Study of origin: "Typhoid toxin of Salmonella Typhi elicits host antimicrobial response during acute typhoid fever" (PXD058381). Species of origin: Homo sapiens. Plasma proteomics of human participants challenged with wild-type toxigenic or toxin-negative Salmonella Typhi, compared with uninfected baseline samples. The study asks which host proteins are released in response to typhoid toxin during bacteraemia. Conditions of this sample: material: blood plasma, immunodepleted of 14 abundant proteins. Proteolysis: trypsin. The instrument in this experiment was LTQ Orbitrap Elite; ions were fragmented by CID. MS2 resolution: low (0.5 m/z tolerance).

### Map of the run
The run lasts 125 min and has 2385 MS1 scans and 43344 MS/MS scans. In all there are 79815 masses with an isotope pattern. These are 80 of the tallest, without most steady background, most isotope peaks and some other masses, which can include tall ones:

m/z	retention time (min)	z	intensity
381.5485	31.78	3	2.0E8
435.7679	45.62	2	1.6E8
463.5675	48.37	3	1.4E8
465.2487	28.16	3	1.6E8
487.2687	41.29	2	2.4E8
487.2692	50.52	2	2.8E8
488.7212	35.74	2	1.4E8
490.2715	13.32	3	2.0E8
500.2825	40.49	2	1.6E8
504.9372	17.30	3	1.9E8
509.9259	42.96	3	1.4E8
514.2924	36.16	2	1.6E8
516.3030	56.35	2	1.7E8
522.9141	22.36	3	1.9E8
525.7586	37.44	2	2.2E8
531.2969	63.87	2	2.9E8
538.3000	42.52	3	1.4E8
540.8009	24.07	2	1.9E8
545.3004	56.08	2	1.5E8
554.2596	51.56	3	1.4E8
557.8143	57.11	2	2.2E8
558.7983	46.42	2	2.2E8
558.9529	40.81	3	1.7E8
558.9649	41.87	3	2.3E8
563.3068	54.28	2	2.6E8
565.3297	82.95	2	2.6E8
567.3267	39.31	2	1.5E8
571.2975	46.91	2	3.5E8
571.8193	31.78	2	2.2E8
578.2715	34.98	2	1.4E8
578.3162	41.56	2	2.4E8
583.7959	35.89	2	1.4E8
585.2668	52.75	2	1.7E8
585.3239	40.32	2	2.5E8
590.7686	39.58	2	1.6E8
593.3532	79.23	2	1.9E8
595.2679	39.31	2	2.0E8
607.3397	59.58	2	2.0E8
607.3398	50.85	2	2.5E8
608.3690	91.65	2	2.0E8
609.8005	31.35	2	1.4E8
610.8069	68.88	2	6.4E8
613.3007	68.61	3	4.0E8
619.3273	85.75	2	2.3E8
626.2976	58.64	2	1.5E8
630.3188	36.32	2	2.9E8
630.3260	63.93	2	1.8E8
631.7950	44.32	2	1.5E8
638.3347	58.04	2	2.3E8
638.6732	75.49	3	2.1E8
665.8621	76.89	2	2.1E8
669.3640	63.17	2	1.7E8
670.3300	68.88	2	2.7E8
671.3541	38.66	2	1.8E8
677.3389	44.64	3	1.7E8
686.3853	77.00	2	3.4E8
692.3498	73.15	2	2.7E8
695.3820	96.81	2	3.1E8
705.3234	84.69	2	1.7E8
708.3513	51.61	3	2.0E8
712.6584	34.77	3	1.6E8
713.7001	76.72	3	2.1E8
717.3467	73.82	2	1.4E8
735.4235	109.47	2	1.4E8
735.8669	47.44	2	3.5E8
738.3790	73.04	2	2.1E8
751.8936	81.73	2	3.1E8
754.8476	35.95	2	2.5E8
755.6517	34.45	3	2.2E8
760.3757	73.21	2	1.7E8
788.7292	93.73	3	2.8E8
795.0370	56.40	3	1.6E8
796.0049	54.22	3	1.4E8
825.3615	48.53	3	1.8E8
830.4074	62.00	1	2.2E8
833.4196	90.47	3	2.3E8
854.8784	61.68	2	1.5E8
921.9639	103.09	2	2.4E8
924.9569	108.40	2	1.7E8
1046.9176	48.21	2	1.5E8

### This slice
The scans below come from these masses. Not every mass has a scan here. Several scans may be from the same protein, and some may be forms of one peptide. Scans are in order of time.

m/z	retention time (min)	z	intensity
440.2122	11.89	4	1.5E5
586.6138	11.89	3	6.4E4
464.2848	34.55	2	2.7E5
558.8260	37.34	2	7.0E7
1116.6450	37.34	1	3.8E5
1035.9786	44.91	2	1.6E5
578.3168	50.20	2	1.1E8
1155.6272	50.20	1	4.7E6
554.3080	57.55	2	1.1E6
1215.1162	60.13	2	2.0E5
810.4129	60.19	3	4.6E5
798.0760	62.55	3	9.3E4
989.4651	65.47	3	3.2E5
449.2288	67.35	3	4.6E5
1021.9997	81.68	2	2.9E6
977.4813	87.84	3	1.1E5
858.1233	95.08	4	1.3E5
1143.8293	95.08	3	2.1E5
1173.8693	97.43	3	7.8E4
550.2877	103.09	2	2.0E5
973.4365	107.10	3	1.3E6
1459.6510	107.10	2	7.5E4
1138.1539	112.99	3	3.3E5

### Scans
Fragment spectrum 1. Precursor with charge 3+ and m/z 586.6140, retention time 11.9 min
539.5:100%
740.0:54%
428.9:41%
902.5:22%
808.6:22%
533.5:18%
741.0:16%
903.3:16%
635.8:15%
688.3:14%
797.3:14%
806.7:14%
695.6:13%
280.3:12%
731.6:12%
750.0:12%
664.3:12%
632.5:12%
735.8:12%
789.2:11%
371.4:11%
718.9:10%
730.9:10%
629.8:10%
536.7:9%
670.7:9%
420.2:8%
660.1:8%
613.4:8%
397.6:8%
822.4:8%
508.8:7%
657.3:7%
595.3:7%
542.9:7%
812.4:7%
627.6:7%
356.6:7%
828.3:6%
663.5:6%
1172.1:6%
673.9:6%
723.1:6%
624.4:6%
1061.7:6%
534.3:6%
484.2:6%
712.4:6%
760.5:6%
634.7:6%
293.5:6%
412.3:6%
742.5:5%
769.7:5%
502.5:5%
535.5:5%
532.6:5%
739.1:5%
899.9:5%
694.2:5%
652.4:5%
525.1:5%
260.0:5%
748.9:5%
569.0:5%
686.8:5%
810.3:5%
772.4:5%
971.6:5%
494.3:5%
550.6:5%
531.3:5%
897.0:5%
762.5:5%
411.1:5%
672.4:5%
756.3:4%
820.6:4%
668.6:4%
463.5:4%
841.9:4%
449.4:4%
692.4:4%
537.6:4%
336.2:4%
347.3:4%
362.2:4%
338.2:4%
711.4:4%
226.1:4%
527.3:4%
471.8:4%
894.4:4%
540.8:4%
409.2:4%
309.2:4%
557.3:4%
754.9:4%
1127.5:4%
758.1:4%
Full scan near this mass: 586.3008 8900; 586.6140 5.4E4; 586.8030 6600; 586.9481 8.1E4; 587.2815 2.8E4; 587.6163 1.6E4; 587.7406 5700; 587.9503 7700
Peaks accounted for: 539.5 [y(13) 3+], 740.0 [y(12) 2+], 428.9 [y(7) 2+], 902.5 [b(8)], 808.6 [y(13) 2+], 903.3 [b(8) M+1], 688.3 [b(6)], 797.3 [b(14)-H2O 2+], 806.7 [b(14) 2+], 280.3 [b(3)], 750.0 [b(13) 2+], 371.4 [y(6) 2+], 730.9 [y(12)-H2O 2+], 613.4 [y(5)], 484.2 [y(4)], 971.6 [y(8)], 347.3 [y(3)]
Candidates, best first:
- AAHC[+57.0215]FTVDDKEHSIK - 0.99
Source protein: Complement factor B (CFB, P00751)

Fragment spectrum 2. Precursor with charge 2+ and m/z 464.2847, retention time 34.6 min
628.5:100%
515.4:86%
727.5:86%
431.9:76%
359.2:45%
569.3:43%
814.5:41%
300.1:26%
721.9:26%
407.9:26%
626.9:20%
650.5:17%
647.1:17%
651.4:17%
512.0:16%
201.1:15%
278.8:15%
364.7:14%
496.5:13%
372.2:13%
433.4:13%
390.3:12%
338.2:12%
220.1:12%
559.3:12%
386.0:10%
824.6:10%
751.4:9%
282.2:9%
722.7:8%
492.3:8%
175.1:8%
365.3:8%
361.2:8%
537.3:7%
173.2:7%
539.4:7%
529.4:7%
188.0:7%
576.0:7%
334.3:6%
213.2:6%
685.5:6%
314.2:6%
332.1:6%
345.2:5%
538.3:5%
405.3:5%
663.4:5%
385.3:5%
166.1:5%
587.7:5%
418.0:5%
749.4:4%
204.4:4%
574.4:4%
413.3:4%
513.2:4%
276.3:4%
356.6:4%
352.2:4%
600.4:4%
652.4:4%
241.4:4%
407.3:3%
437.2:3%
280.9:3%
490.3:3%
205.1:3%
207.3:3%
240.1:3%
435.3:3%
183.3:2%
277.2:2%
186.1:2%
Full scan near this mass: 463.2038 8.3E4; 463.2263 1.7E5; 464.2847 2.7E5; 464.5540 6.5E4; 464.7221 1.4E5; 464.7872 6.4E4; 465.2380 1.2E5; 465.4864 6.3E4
Peaks accounted for: 628.5 [y(5)], 515.4 [y(4)], 727.5 [y(6)], 359.2 [y(3)], 569.3 [b(5)], 814.5 [y(7)], 300.1 [b(3)], 407.9 [y(7) 2+], 201.1 [b(2)], 282.2 [b(3)-H2O], 175.1 [y(1)], 173.2 [a(2)], 413.3 [b(4)]
Candidates, best first:
- ISVIRPSK[+27.9949] - 0.50
- ISVIRPS[+27.9949]K - 0.40
Localization is not certain.
Source protein: Complement factor B (CFB, P00751)

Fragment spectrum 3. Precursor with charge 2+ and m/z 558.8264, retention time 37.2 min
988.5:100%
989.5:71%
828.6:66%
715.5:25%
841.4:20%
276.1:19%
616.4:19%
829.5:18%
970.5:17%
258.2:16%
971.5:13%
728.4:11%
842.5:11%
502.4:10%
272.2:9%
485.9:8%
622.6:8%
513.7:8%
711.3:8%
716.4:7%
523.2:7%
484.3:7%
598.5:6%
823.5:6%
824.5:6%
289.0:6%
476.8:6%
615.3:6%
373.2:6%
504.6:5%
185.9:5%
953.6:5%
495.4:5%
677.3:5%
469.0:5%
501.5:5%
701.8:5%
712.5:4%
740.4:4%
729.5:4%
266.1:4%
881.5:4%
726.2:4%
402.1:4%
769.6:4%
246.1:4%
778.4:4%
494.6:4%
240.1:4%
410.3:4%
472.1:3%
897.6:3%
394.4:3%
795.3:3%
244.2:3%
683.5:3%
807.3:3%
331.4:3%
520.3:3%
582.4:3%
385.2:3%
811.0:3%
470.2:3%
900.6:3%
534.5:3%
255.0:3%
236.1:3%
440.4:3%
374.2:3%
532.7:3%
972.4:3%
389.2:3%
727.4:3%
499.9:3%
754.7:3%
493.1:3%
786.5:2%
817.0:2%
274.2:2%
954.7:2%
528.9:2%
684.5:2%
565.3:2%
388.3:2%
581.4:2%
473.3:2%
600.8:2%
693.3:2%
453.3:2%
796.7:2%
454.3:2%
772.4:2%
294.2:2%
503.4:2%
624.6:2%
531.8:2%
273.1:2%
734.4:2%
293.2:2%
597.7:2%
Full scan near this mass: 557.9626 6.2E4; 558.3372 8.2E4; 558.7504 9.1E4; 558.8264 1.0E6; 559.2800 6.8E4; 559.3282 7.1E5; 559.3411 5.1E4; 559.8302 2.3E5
Peaks accounted for: 988.5 [y(8)], 989.5 [y(8) M+1], 828.6 [y(7)], 715.5 [y(6)], 841.4 [b(7)], 276.1 [y(2)], 616.4 [y(5)], 829.5 [y(7) M+1], 970.5 [b(8)], 258.2 [y(2)-H2O], 728.4 [b(6)], 842.5 [b(7) M+1], 502.4 [y(4)], 272.2 [b(2)-NH3], 485.9 [b(8) 2+ or y(8)-H2O 2+], 716.4 [y(6) M+1], 823.5 [b(7)-H2O], 615.3 [b(5)], 953.6 [b(8)-NH3], 729.5 [b(6) M+1], 385.2 [b(3)-NH3], 389.2 [y(3)], 954.7 [b(8)-NH3 M+1], 503.4 [y(4) M+1]
Candidates, best first:
- KC[+57.0215]LVNLIEK - 0.99
Source protein: Complement factor B (CFB, P00751)

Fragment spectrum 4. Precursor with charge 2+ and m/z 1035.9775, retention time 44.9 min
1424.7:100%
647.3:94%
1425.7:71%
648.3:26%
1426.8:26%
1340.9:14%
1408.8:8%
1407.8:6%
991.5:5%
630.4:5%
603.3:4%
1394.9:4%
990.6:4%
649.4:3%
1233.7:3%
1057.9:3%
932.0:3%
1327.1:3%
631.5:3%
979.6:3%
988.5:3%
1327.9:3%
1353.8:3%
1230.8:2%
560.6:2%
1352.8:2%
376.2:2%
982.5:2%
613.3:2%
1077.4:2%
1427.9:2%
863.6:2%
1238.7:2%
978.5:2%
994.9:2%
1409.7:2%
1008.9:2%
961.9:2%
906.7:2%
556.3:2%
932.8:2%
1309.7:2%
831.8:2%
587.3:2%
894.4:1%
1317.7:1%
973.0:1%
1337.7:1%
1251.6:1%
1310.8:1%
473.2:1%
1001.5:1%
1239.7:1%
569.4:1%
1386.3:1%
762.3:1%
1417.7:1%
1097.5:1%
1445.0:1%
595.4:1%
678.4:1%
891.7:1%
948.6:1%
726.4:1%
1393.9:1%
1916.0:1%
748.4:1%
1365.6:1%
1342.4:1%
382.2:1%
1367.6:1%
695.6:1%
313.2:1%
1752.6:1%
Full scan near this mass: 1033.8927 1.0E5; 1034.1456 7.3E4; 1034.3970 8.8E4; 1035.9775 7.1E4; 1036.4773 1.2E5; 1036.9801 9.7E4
Peaks accounted for: 1424.7 [b(13)], 647.3 [y(5)], 1425.7 [b(13) M+1], 648.3 [y(5) M+1], 630.4 [y(5)-NH3], 631.5 [y(5)-NH3 M+1], 979.6 [y(8)-NH3], 863.6 [a(8)], 1238.7 [b(11)], 1239.7 [b(11) M+1]
Candidates, best first:
- RFLC[+57.0215]TGGVSPYADPNTC[+57.0215]R - 0.90
Source protein: Complement factor B (CFB, P00751)

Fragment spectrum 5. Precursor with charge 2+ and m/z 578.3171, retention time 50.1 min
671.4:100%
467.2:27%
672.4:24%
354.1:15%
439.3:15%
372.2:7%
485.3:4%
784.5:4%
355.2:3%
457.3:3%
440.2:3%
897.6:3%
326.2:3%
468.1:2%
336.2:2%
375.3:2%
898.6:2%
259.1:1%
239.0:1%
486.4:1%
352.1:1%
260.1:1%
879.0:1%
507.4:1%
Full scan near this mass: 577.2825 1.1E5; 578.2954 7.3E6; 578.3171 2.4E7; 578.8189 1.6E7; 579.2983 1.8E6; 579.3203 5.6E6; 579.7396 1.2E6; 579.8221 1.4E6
Peaks accounted for: 671.4 [y(6)], 467.2 [b(4)-H2O], 672.4 [y(6) M+1], 354.1 [b(3)-H2O], 372.2 [b(3)], 784.5 [y(7)], 457.3 [a(4)], 897.6 [y(8)], 468.1 [b(4)-H2O M+1], 375.3 [y(3)], 898.6 [y(8) M+1], 259.1 [b(2)]
Candidates, best first:
- EELLPAQDIK - 0.99
Source protein: Complement factor B (CFB, P00751)

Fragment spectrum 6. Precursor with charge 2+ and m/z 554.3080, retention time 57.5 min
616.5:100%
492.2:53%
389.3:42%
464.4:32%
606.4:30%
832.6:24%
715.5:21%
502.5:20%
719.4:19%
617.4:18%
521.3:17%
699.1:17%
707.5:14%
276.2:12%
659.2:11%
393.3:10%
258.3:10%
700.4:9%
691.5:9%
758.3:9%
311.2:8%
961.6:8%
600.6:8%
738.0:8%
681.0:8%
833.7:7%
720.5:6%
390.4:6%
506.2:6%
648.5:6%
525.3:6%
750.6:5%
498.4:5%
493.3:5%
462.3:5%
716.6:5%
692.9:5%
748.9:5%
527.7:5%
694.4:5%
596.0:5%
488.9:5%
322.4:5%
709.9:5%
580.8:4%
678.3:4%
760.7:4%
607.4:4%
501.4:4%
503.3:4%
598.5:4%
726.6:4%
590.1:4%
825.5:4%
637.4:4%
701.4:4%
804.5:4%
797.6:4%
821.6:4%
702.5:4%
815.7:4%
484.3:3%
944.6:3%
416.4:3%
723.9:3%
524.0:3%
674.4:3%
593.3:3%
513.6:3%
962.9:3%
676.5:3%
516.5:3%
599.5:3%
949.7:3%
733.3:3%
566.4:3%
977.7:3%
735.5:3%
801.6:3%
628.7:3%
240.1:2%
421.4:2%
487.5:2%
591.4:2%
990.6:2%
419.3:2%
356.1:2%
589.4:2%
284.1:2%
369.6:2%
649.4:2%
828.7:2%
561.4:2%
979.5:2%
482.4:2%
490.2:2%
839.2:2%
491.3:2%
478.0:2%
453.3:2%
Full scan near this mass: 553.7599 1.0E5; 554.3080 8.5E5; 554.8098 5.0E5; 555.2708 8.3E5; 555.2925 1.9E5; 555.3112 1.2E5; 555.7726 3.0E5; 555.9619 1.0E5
Relative to scan 3, the neutral mass is about 9.04 Da lighter. Recurring here: that scan's y(2), y(3), y(4), y(5) and y(6). Moved by the same mass: that scan's b(5) to 606.4, b(6) to 719.4, b(7) to 832.6, y(8) to 979.5.
Peaks accounted for: 616.5 [y(5)], 492.2 [b(4)], 389.3 [y(3)], 606.4 [b(5)], 832.6 [b(7)], 715.5 [y(6)], 502.5 [y(4)], 719.4 [b(6)], 617.4 [y(5) M+1], 276.2 [y(2)], 393.3 [b(3)], 691.5 [a(6)], 833.7 [b(7) M+1], 720.5 [b(6) M+1], 390.4 [y(3) M+1], 493.3 [b(4) M+1], 716.6 [y(6) M+1], 607.4 [b(5) M+1], 503.3 [y(4) M+1], 979.5 [y(8)]
Candidates, best first:
- KC[+47.9847]LVNLIEK - 0.90
Source protein: Complement factor B (CFB, P00751)

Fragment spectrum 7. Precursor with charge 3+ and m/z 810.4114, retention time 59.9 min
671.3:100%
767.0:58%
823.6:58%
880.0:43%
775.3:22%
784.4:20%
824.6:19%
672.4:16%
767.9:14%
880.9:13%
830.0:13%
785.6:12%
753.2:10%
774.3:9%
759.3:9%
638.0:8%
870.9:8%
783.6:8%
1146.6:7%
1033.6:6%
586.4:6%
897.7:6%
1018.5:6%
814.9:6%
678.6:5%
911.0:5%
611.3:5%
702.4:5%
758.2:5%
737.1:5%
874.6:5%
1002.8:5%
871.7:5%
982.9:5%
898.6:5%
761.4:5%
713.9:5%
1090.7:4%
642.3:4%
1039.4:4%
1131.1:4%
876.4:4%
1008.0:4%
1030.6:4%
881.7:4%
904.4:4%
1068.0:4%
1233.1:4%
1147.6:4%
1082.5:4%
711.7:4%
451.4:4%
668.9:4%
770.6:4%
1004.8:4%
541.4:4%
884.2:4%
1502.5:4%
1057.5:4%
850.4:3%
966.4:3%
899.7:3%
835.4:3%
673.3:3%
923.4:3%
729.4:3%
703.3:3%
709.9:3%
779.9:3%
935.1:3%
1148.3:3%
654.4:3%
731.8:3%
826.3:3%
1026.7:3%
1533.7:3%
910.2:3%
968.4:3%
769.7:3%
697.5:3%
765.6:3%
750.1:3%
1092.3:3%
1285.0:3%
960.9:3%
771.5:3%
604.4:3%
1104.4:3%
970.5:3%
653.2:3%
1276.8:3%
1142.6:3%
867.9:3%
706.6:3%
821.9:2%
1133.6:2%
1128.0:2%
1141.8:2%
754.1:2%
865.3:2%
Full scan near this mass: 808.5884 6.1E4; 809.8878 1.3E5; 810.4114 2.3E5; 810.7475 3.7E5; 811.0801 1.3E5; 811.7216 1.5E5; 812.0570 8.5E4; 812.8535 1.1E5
Peaks accounted for: 671.3 [y(6)], 767.0 [b(13) 2+], 823.6 [b(14) 2+], 880.0 [b(15) 2+], 784.4 [y(7)], 672.4 [y(6) M+1], 785.6 [y(7) M+1], 638.0 [b(11) 2+], 1146.6 [b(10)], 1018.5 [b(9)], 611.3 [b(6)], 1147.6 [b(10) M+1], 654.4 [y(6)-NH3], 1026.7 [y(9)]
Candidates, best first:
- LPPTTTC[+47.9847]QQQKEELLPAQDIK - 0.85
- something else - 0.15
Source protein: Complement factor B (CFB, P00751)

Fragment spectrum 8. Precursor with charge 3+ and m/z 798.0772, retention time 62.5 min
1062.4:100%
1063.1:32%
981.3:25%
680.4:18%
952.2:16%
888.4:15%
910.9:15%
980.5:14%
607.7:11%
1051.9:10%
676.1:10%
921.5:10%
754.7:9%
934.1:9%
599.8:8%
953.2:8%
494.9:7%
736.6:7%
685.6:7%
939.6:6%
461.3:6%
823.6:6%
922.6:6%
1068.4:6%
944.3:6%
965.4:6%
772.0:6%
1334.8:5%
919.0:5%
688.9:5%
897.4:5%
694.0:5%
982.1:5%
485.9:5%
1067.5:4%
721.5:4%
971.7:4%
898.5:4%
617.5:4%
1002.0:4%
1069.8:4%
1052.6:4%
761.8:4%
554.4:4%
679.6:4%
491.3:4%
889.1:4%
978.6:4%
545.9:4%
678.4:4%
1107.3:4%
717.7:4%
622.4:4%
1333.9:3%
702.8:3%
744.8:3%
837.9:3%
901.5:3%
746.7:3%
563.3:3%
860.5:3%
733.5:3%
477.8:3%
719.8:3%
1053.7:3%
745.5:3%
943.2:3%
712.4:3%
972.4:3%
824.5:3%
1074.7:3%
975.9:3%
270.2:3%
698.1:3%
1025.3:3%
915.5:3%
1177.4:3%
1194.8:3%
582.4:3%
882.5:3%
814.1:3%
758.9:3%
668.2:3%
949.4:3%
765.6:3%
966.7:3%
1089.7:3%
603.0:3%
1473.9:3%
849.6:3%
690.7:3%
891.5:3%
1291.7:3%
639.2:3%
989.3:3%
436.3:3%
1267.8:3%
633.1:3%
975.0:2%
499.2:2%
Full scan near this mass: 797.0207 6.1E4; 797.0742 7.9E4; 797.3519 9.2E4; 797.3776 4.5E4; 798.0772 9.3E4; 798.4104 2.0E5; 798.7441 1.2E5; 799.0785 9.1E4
Peaks accounted for: 1062.4 [y(18) 2+], 952.2 [y(16) 2+], 888.4 [y(15) 2+], 980.5 [y(17) 2+ or b(16) 2+], 921.5 [y(8)], 599.8 [b(10) 2+], 922.6 [y(8) M+1], 563.3 [y(5)], 270.2 [b(2)]
Candidates, best first:
- [+27.9949]-LKYGQTIRPIC[+57.0215]LPC[+57.0215]TEGTTR - 0.85
- something else - 0.15
Source protein: Complement factor B (CFB, P00751)

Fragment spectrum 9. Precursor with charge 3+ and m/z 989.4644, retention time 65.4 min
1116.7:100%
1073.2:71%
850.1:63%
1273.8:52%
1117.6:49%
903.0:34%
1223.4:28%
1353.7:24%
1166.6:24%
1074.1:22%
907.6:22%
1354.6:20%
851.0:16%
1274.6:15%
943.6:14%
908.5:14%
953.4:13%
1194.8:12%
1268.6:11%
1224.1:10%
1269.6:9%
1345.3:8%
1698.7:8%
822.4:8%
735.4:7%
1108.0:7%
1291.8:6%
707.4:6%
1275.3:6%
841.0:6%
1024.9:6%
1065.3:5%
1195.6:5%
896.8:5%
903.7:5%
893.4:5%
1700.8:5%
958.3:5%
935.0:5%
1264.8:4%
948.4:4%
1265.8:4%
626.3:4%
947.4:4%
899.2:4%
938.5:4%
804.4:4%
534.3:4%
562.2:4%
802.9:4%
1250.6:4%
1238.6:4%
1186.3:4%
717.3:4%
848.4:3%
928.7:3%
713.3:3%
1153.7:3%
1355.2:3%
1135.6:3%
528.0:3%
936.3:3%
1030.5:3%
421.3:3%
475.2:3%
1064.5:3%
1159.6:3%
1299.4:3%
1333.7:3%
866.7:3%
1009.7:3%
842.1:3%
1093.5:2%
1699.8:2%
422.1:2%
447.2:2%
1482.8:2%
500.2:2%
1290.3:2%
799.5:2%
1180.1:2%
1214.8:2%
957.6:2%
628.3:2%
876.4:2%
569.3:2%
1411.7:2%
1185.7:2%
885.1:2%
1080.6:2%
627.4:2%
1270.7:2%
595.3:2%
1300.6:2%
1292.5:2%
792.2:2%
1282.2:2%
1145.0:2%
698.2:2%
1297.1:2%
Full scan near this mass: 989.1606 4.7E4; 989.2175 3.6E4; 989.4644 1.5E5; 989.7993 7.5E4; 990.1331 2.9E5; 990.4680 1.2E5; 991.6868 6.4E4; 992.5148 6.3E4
Peaks accounted for: 1116.7 [y(21) 2+], 1073.2 [y(20) 2+], 850.1 [y(16) 2+], 1273.8 [y(25) 2+], 903.0 [y(26) 3+], 1223.4 [y(24) 2+], 1353.7 [y(26) 2+], 907.6 [y(9)], 908.5 [y(9) M+1], 1194.8 [y(23) 2+], 1268.6 [b(12)], 1269.6 [b(12) M+1], 822.4 [b(8)], 735.4 [b(7)], 804.4 [b(8)-H2O], 1250.6 [b(12)-H2O], 1153.7 [b(11)], 1135.6 [b(11)-H2O], 1030.5 [b(19) 2+], 421.3 [b(3)]
Candidates, best first:
- FLC[+57.0215]TGGVSPYADPNTC[+47.9847]RGDSGGPLIVHK - 0.35
- something else - 0.65
Source protein: Complement factor B (CFB, P00751), if the peptide is right

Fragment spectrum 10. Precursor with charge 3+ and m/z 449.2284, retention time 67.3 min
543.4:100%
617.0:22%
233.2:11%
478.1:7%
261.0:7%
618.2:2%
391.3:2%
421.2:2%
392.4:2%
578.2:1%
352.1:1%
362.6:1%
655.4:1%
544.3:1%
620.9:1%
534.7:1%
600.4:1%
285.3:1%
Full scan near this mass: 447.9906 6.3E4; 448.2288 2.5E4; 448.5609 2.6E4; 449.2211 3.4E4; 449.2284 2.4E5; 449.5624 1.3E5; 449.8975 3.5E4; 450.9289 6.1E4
Peaks accounted for: 543.4 [b(10) 2+]
Candidates, best first:
- EERANLSSQALQ - 0.55
- something else - 0.45
Source protein: Inter-alpha-trypsin inhibitor heavy chain H1 (ITIH1, P19827), if the peptide is right

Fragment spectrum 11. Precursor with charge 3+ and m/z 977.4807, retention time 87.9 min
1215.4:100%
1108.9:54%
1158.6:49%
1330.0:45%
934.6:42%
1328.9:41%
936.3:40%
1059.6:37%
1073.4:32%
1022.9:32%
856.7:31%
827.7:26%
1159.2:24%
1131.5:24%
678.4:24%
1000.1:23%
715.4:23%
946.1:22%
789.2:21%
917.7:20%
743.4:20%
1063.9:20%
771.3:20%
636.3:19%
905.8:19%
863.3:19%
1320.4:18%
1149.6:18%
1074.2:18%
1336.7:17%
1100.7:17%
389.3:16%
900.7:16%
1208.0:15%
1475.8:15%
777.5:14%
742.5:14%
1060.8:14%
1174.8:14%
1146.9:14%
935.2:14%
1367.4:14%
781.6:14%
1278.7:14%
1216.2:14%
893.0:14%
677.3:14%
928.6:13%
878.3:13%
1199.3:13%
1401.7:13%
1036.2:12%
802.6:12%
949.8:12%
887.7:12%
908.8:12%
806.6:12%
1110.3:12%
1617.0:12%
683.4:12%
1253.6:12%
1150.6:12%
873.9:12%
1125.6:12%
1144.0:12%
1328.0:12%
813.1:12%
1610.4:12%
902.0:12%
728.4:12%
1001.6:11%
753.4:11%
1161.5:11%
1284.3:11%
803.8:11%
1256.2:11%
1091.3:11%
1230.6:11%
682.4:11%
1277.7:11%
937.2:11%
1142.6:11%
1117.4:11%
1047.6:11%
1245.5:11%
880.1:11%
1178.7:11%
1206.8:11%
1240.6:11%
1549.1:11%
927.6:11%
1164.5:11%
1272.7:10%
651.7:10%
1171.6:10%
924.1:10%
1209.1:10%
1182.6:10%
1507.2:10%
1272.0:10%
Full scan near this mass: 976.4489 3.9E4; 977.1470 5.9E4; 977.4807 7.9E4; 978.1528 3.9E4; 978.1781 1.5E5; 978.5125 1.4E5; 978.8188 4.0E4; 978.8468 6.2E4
Peaks accounted for: 1215.4 [y(21) 2+], 1108.9 [y(19) 2+], 1158.6 [y(20) 2+], 1328.9 [y(23) 2+], 936.3 [b(16) 2+], 1073.4 [y(18) 2+], 1131.5 [y(10)], 389.3 [b(3)], 900.7 [b(15) 2+], 1278.7 [y(11)], 753.4 [b(13) 2+]
Candidates, best first:
- IC[+57.0215]DLLVANNHFAHFFAPQNLTN[+0.9840]MNK - 0.15
- IC[+57.0215]DLLVANNHFAHFFAPQN[+0.9840]LTNMNK - 0.15
- IC[+57.0215]DLLVANNHFAHFFAPQNLTNMN[+0.9840]K - 0.10
- IC[+57.0215]DLLVANN[+0.9840]HFAHFFAPQNLTNMNK - 0.10
- something else - 0.50
Localization is not certain.
Source protein: Inter-alpha-trypsin inhibitor heavy chain H1 (ITIH1, P19827), if the peptide is right

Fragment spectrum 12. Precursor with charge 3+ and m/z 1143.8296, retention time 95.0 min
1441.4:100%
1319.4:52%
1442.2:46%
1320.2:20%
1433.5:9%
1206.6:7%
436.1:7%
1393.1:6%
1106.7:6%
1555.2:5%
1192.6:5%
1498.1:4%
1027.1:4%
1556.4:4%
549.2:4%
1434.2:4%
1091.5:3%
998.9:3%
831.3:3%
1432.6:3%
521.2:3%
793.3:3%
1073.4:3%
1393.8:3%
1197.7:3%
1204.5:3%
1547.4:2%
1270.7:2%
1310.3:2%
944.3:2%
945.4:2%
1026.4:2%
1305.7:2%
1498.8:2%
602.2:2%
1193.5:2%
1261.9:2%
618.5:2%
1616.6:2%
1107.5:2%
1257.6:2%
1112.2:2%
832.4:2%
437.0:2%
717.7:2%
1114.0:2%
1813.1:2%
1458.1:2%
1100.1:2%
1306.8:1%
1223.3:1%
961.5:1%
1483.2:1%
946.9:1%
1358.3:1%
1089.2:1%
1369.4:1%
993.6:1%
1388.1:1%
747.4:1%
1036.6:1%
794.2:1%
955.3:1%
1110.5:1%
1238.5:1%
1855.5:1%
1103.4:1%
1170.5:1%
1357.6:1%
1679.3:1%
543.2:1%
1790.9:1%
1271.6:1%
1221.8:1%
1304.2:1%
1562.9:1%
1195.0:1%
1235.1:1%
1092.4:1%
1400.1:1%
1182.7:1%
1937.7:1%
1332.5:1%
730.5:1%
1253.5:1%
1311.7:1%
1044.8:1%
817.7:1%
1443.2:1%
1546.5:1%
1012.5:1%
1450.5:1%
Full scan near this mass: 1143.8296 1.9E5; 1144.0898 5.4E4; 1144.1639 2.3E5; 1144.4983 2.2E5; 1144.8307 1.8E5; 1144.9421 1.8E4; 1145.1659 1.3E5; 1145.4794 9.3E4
Peaks accounted for: 1441.4 [y(24) 2+], 1319.4 [y(22) 2+], 436.1 [b(3)], 1106.7 [y(18) 2+], 1555.2 [y(26) 2+], 1192.6 [y(10)], 549.2 [b(4)], 1091.5 [y(9)], 831.3 [y(7)], 521.2 [a(4)], 793.3 [b(6)], 1270.7 [y(21) 2+], 1310.3 [y(22)-H2O 2+], 944.3 [y(8)], 1193.5 [y(10) M+1], 832.4 [y(7) M+1], 437.0 [b(3) M+1], 794.2 [b(6) M+1], 1092.4 [y(9) M+1]
Candidates, best first:
- C[+57.0215]C[+57.0215]DLPFPEQAC[+57.0215]C[+57.0215]AEEEKLTFINDLC[+57.0215]GPR - 0.98
Source protein: Extracellular matrix protein 1 (ECM1, Q16610)

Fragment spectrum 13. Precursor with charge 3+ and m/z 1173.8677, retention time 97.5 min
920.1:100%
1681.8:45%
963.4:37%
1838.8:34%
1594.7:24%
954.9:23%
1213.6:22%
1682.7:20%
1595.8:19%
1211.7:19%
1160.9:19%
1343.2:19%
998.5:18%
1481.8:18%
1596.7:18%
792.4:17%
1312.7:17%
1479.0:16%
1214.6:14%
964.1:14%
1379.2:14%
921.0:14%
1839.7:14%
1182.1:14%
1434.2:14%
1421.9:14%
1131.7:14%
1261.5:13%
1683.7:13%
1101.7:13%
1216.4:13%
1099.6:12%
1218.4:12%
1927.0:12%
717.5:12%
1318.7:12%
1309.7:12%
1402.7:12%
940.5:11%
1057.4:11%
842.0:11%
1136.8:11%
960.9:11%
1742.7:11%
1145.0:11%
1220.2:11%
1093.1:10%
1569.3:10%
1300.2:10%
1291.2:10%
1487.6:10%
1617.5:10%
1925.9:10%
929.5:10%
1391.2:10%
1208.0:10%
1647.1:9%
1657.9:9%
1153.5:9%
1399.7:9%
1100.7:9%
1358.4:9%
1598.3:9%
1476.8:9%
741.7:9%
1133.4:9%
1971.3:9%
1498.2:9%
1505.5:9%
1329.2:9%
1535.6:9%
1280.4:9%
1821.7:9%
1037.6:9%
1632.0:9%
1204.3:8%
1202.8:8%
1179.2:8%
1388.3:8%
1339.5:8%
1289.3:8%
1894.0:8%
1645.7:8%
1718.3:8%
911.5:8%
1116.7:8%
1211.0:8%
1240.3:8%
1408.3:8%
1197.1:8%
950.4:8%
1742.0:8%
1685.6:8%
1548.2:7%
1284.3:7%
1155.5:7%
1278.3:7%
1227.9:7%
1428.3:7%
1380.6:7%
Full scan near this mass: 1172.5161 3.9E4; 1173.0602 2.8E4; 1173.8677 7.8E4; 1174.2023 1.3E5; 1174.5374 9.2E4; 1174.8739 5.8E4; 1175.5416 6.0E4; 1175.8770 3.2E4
Peaks accounted for: 920.1 [y(15) 2+], 1681.8 [b(13)], 963.4 [y(16) 2+], 1838.8 [y(15)], 1594.7 [b(12)], 1213.6 [y(9)], 1682.7 [b(13) M+1], 1595.8 [b(12) M+1], 998.5 [b(8)], 792.4 [y(6)], 1312.7 [y(10)], 1214.6 [y(9) M+1], 1839.7 [y(15) M+1], 1421.9 [b(23) 2+], 1261.5 [y(20) 2+], 1101.7 [y(18) 2+], 1099.6 [y(8)], 1927.0 [y(16) M+1], 717.5 [b(5)], 1291.2 [b(21) 2+], 1925.9 [y(16)], 1100.7 [y(8) M+1], 1211.0 [b(20) 2+], 1742.0 [y(14)]
Candidates, best first:
- NIW[+31.9898]RDPALC[+57.0215]C[+57.0215]YLSPGDEQVNC[+57.0215]FNINYLR - 0.80
- something else - 0.20
Source protein: Extracellular matrix protein 1 (ECM1, Q16610), if the peptide is right

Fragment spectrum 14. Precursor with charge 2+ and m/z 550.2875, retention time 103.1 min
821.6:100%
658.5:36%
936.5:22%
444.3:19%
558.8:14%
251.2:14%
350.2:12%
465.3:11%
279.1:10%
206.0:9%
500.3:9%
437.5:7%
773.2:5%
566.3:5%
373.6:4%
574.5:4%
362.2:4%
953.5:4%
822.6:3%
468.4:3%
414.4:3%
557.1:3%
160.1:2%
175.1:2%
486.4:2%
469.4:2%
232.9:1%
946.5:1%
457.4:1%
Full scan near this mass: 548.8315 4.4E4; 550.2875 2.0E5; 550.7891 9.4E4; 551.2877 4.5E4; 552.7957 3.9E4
Peaks accounted for: 821.6 [y(7)], 658.5 [y(6)], 936.5 [y(8)], 444.3 [y(4)], 251.2 [a(2)], 279.1 [b(2)], 953.5 [b(8)], 822.6 [y(7) M+1], 414.4 [a(3)], 557.1 [b(4)]
Candidates, best first:
- YDYDVALIK - 0.99
Source protein: Complement factor B (CFB, P00751)

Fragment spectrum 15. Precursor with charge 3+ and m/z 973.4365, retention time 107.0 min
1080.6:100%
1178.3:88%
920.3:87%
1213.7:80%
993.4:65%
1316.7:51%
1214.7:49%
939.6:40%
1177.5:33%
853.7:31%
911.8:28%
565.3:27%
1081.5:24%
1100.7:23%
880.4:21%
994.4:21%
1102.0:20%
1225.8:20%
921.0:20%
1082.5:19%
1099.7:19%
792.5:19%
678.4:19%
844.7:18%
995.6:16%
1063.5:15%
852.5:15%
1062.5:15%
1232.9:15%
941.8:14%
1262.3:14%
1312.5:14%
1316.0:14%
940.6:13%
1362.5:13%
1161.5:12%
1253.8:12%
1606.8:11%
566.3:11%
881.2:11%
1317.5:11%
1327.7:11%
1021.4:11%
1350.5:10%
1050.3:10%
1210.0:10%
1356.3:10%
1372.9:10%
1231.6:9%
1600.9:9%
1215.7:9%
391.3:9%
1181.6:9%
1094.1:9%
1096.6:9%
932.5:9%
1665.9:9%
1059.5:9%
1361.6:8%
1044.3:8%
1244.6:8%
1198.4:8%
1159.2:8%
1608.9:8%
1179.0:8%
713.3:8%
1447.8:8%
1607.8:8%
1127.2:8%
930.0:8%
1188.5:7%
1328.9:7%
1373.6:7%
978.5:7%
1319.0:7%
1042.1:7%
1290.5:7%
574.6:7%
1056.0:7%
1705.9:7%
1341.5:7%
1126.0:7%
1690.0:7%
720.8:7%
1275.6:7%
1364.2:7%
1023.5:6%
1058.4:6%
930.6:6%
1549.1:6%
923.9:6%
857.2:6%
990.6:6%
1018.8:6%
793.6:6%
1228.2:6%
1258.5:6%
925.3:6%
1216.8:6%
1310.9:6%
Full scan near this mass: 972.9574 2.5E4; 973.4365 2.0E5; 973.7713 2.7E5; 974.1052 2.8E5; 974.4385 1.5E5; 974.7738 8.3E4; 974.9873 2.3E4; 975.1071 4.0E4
Peaks accounted for: 1080.6 [b(9)], 920.3 [y(15) 2+], 1213.7 [y(9)], 993.4 [b(8)], 1214.7 [y(9) M+1], 939.6 [y(7)], 1177.5 [b(10) or b(20) 2+], 853.7 [b(15) 2+], 565.3 [y(4)], 880.4 [b(7)], 994.4 [b(8) M+1], 1102.0 [y(18) 2+], 1225.8 [b(21)-H2O 2+], 1099.7 [y(8)], 792.5 [y(6)], 678.4 [y(5)], 1062.5 [b(9)-H2O], 1312.5 [y(10)], 1316.0 [b(22) 2+], 940.6 [y(7) M+1], 1606.8 [b(14)], 566.3 [y(4) M+1], 881.2 [b(7) M+1], 1372.9 [b(23) 2+], 1181.6 [y(19) 2+], 1607.8 [b(14) M+1], 1705.9 [b(15)], 720.8 [y(11) 2+], 990.6 [b(17) 2+], 793.6 [y(6) M+1]
Candidates, best first:
- DPALC[+57.0215]C[+57.0215]YLSPGDEQVNC[+57.0215]FNINYLR - 0.99
Source protein: Extracellular matrix protein 1 (ECM1, Q16610)

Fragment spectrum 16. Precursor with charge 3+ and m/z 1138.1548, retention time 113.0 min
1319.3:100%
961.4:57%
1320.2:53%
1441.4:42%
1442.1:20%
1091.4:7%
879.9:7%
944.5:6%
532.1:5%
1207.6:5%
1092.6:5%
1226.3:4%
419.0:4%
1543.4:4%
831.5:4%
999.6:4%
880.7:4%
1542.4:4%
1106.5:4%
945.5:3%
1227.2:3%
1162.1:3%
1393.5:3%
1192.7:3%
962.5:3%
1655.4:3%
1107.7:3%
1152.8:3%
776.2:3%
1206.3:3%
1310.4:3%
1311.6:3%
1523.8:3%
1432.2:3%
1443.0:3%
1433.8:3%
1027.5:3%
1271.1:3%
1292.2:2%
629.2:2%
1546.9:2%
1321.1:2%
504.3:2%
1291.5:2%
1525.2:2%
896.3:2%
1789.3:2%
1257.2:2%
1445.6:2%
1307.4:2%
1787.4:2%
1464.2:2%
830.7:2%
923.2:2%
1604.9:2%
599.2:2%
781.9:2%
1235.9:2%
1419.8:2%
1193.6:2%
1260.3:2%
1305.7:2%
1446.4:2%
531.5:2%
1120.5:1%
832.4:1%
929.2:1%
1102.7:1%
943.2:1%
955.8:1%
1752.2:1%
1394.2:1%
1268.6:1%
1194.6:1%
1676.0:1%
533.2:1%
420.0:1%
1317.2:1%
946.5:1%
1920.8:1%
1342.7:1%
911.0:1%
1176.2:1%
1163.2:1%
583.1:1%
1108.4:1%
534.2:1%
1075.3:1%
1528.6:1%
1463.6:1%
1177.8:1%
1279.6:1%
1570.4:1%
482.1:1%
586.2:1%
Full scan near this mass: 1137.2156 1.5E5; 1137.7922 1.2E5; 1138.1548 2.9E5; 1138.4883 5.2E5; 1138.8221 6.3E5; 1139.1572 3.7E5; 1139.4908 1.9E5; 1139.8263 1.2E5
Peaks accounted for: none
Candidates, best first: no reliable match

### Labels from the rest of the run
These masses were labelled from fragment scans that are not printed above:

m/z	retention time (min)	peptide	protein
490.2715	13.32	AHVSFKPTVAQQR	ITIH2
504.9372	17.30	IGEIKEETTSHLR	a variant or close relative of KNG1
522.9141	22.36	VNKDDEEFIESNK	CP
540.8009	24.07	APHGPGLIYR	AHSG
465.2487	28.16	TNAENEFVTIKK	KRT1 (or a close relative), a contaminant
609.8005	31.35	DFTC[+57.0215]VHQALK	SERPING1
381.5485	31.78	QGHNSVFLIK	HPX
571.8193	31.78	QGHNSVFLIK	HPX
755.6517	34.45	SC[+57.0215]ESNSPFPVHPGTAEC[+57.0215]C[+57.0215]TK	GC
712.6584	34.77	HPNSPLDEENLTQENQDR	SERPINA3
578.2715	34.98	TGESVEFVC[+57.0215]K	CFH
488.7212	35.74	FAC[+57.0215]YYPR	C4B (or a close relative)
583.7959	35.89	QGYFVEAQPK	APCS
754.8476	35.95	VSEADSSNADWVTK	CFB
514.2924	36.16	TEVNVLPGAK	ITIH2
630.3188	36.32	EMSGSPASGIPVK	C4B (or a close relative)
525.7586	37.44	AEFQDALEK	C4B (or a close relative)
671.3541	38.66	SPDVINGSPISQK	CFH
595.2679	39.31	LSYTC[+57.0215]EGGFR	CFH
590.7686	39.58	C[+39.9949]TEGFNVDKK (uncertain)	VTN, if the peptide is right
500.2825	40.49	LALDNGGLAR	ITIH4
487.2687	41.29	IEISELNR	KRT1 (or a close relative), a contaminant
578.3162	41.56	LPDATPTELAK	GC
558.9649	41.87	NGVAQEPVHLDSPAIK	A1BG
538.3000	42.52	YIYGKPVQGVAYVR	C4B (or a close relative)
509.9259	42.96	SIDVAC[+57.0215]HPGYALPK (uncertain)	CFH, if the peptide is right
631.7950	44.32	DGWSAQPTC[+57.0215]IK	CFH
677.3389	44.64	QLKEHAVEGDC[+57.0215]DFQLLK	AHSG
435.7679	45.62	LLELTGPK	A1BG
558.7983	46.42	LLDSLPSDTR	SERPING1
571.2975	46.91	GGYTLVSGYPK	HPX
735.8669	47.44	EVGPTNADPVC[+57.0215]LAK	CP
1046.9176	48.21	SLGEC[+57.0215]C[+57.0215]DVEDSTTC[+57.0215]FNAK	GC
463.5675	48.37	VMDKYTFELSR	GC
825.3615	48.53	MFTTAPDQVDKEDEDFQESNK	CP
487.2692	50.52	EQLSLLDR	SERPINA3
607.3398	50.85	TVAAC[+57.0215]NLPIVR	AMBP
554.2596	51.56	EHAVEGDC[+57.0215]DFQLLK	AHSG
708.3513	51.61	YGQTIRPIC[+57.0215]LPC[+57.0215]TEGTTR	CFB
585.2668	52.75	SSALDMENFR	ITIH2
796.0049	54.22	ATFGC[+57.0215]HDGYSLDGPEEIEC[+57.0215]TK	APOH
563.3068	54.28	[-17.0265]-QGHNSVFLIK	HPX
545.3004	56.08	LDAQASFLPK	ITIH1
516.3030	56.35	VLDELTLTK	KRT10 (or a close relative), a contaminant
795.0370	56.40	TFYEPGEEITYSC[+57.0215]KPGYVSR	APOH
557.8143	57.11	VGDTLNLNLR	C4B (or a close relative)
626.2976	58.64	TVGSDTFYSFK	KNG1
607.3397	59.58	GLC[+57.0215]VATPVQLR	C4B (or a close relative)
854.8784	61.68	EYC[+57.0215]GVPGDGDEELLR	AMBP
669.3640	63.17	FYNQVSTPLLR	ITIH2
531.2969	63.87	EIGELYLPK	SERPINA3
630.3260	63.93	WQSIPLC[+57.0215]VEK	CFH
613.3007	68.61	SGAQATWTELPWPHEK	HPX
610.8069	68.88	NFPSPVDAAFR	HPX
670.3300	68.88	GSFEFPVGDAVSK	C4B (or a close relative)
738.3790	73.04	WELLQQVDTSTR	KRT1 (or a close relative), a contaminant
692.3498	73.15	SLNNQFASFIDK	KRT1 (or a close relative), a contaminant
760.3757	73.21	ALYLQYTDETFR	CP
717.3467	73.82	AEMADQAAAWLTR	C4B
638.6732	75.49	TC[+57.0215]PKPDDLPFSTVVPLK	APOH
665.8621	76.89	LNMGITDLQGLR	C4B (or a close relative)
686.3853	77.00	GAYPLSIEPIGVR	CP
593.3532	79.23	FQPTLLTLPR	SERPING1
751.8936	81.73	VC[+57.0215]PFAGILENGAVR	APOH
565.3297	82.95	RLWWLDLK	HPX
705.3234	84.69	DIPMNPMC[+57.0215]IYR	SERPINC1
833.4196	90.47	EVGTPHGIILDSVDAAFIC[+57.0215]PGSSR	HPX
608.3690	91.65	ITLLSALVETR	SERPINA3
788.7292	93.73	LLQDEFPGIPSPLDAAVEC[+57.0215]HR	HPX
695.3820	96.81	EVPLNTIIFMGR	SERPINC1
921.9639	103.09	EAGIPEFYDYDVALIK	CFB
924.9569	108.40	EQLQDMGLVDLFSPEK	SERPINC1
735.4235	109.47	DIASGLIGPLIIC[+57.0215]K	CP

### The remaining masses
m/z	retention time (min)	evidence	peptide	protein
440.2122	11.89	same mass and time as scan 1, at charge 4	AAHC[+57.0215]FTVDDKEHSIK	CFB
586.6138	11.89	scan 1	AAHC[+57.0215]FTVDDKEHSIK	CFB
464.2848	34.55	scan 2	ISVIRPSK[+27.9949] (site uncertain)	CFB
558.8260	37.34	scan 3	KC[+57.0215]LVNLIEK	CFB
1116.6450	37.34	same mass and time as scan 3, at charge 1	KC[+57.0215]LVNLIEK	CFB
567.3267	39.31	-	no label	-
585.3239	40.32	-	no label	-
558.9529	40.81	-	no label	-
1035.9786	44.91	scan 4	RFLC[+57.0215]TGGVSPYADPNTC[+57.0215]R	CFB
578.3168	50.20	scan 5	EELLPAQDIK	CFB
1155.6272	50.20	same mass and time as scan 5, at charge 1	EELLPAQDIK	CFB
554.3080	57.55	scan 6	KC[+47.9847]LVNLIEK	CFB
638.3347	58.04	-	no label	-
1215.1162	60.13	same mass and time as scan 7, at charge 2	LPPTTTC[+47.9847]QQQKEELLPAQDIK	CFB
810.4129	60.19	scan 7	LPPTTTC[+47.9847]QQQKEELLPAQDIK	CFB
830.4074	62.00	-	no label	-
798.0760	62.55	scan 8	[+27.9949]-LKYGQTIRPIC[+57.0215]LPC[+57.0215]TEGTTR	CFB
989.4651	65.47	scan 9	FLC[+57.0215]TGGVSPYADPNTC[+47.9847]RGDSGGPLIVHK (only a guess)	CFB, if the peptide is right
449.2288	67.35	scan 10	EERANLSSQALQ (uncertain)	ITIH1, if the peptide is right
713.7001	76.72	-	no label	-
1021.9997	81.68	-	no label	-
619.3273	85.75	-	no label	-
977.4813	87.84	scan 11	IC[+57.0215]DLLVANNHFAHFFAPQNLTN[+0.9840]MNK (only a guess)	ITIH1, if the peptide is right
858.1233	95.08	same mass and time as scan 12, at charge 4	C[+57.0215]C[+57.0215]DLPFPEQAC[+57.0215]C[+57.0215]AEEEKLTFINDLC[+57.0215]GPR	ECM1
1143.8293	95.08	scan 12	C[+57.0215]C[+57.0215]DLPFPEQAC[+57.0215]C[+57.0215]AEEEKLTFINDLC[+57.0215]GPR	ECM1
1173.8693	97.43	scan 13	NIW[+31.9898]RDPALC[+57.0215]C[+57.0215]YLSPGDEQVNC[+57.0215]FNINYLR (uncertain)	ECM1, if the peptide is right
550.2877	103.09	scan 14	YDYDVALIK	CFB
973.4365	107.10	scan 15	DPALC[+57.0215]C[+57.0215]YLSPGDEQVNC[+57.0215]FNINYLR	ECM1
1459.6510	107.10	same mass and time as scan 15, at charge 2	DPALC[+57.0215]C[+57.0215]YLSPGDEQVNC[+57.0215]FNINYLR	ECM1
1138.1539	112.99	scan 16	no label	-

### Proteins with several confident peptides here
- Scans 1, 2, 3, 4, 5, 6, 7, 8 and 14: 8 peptides of Complement factor B (CFB, P00751). These scans cover residues 291-299, 499-506, 524-538, 573-581, 586-605, 609-629 and 679-696 of its 764 residues. Scan 9 may belong here too.
- Scans 12 and 15: 2 peptides of Extracellular matrix protein 1 (ECM1, Q16610). These scans cover residues 449-476 and 482-505 of its 540 residues. Scan 13 may belong here too.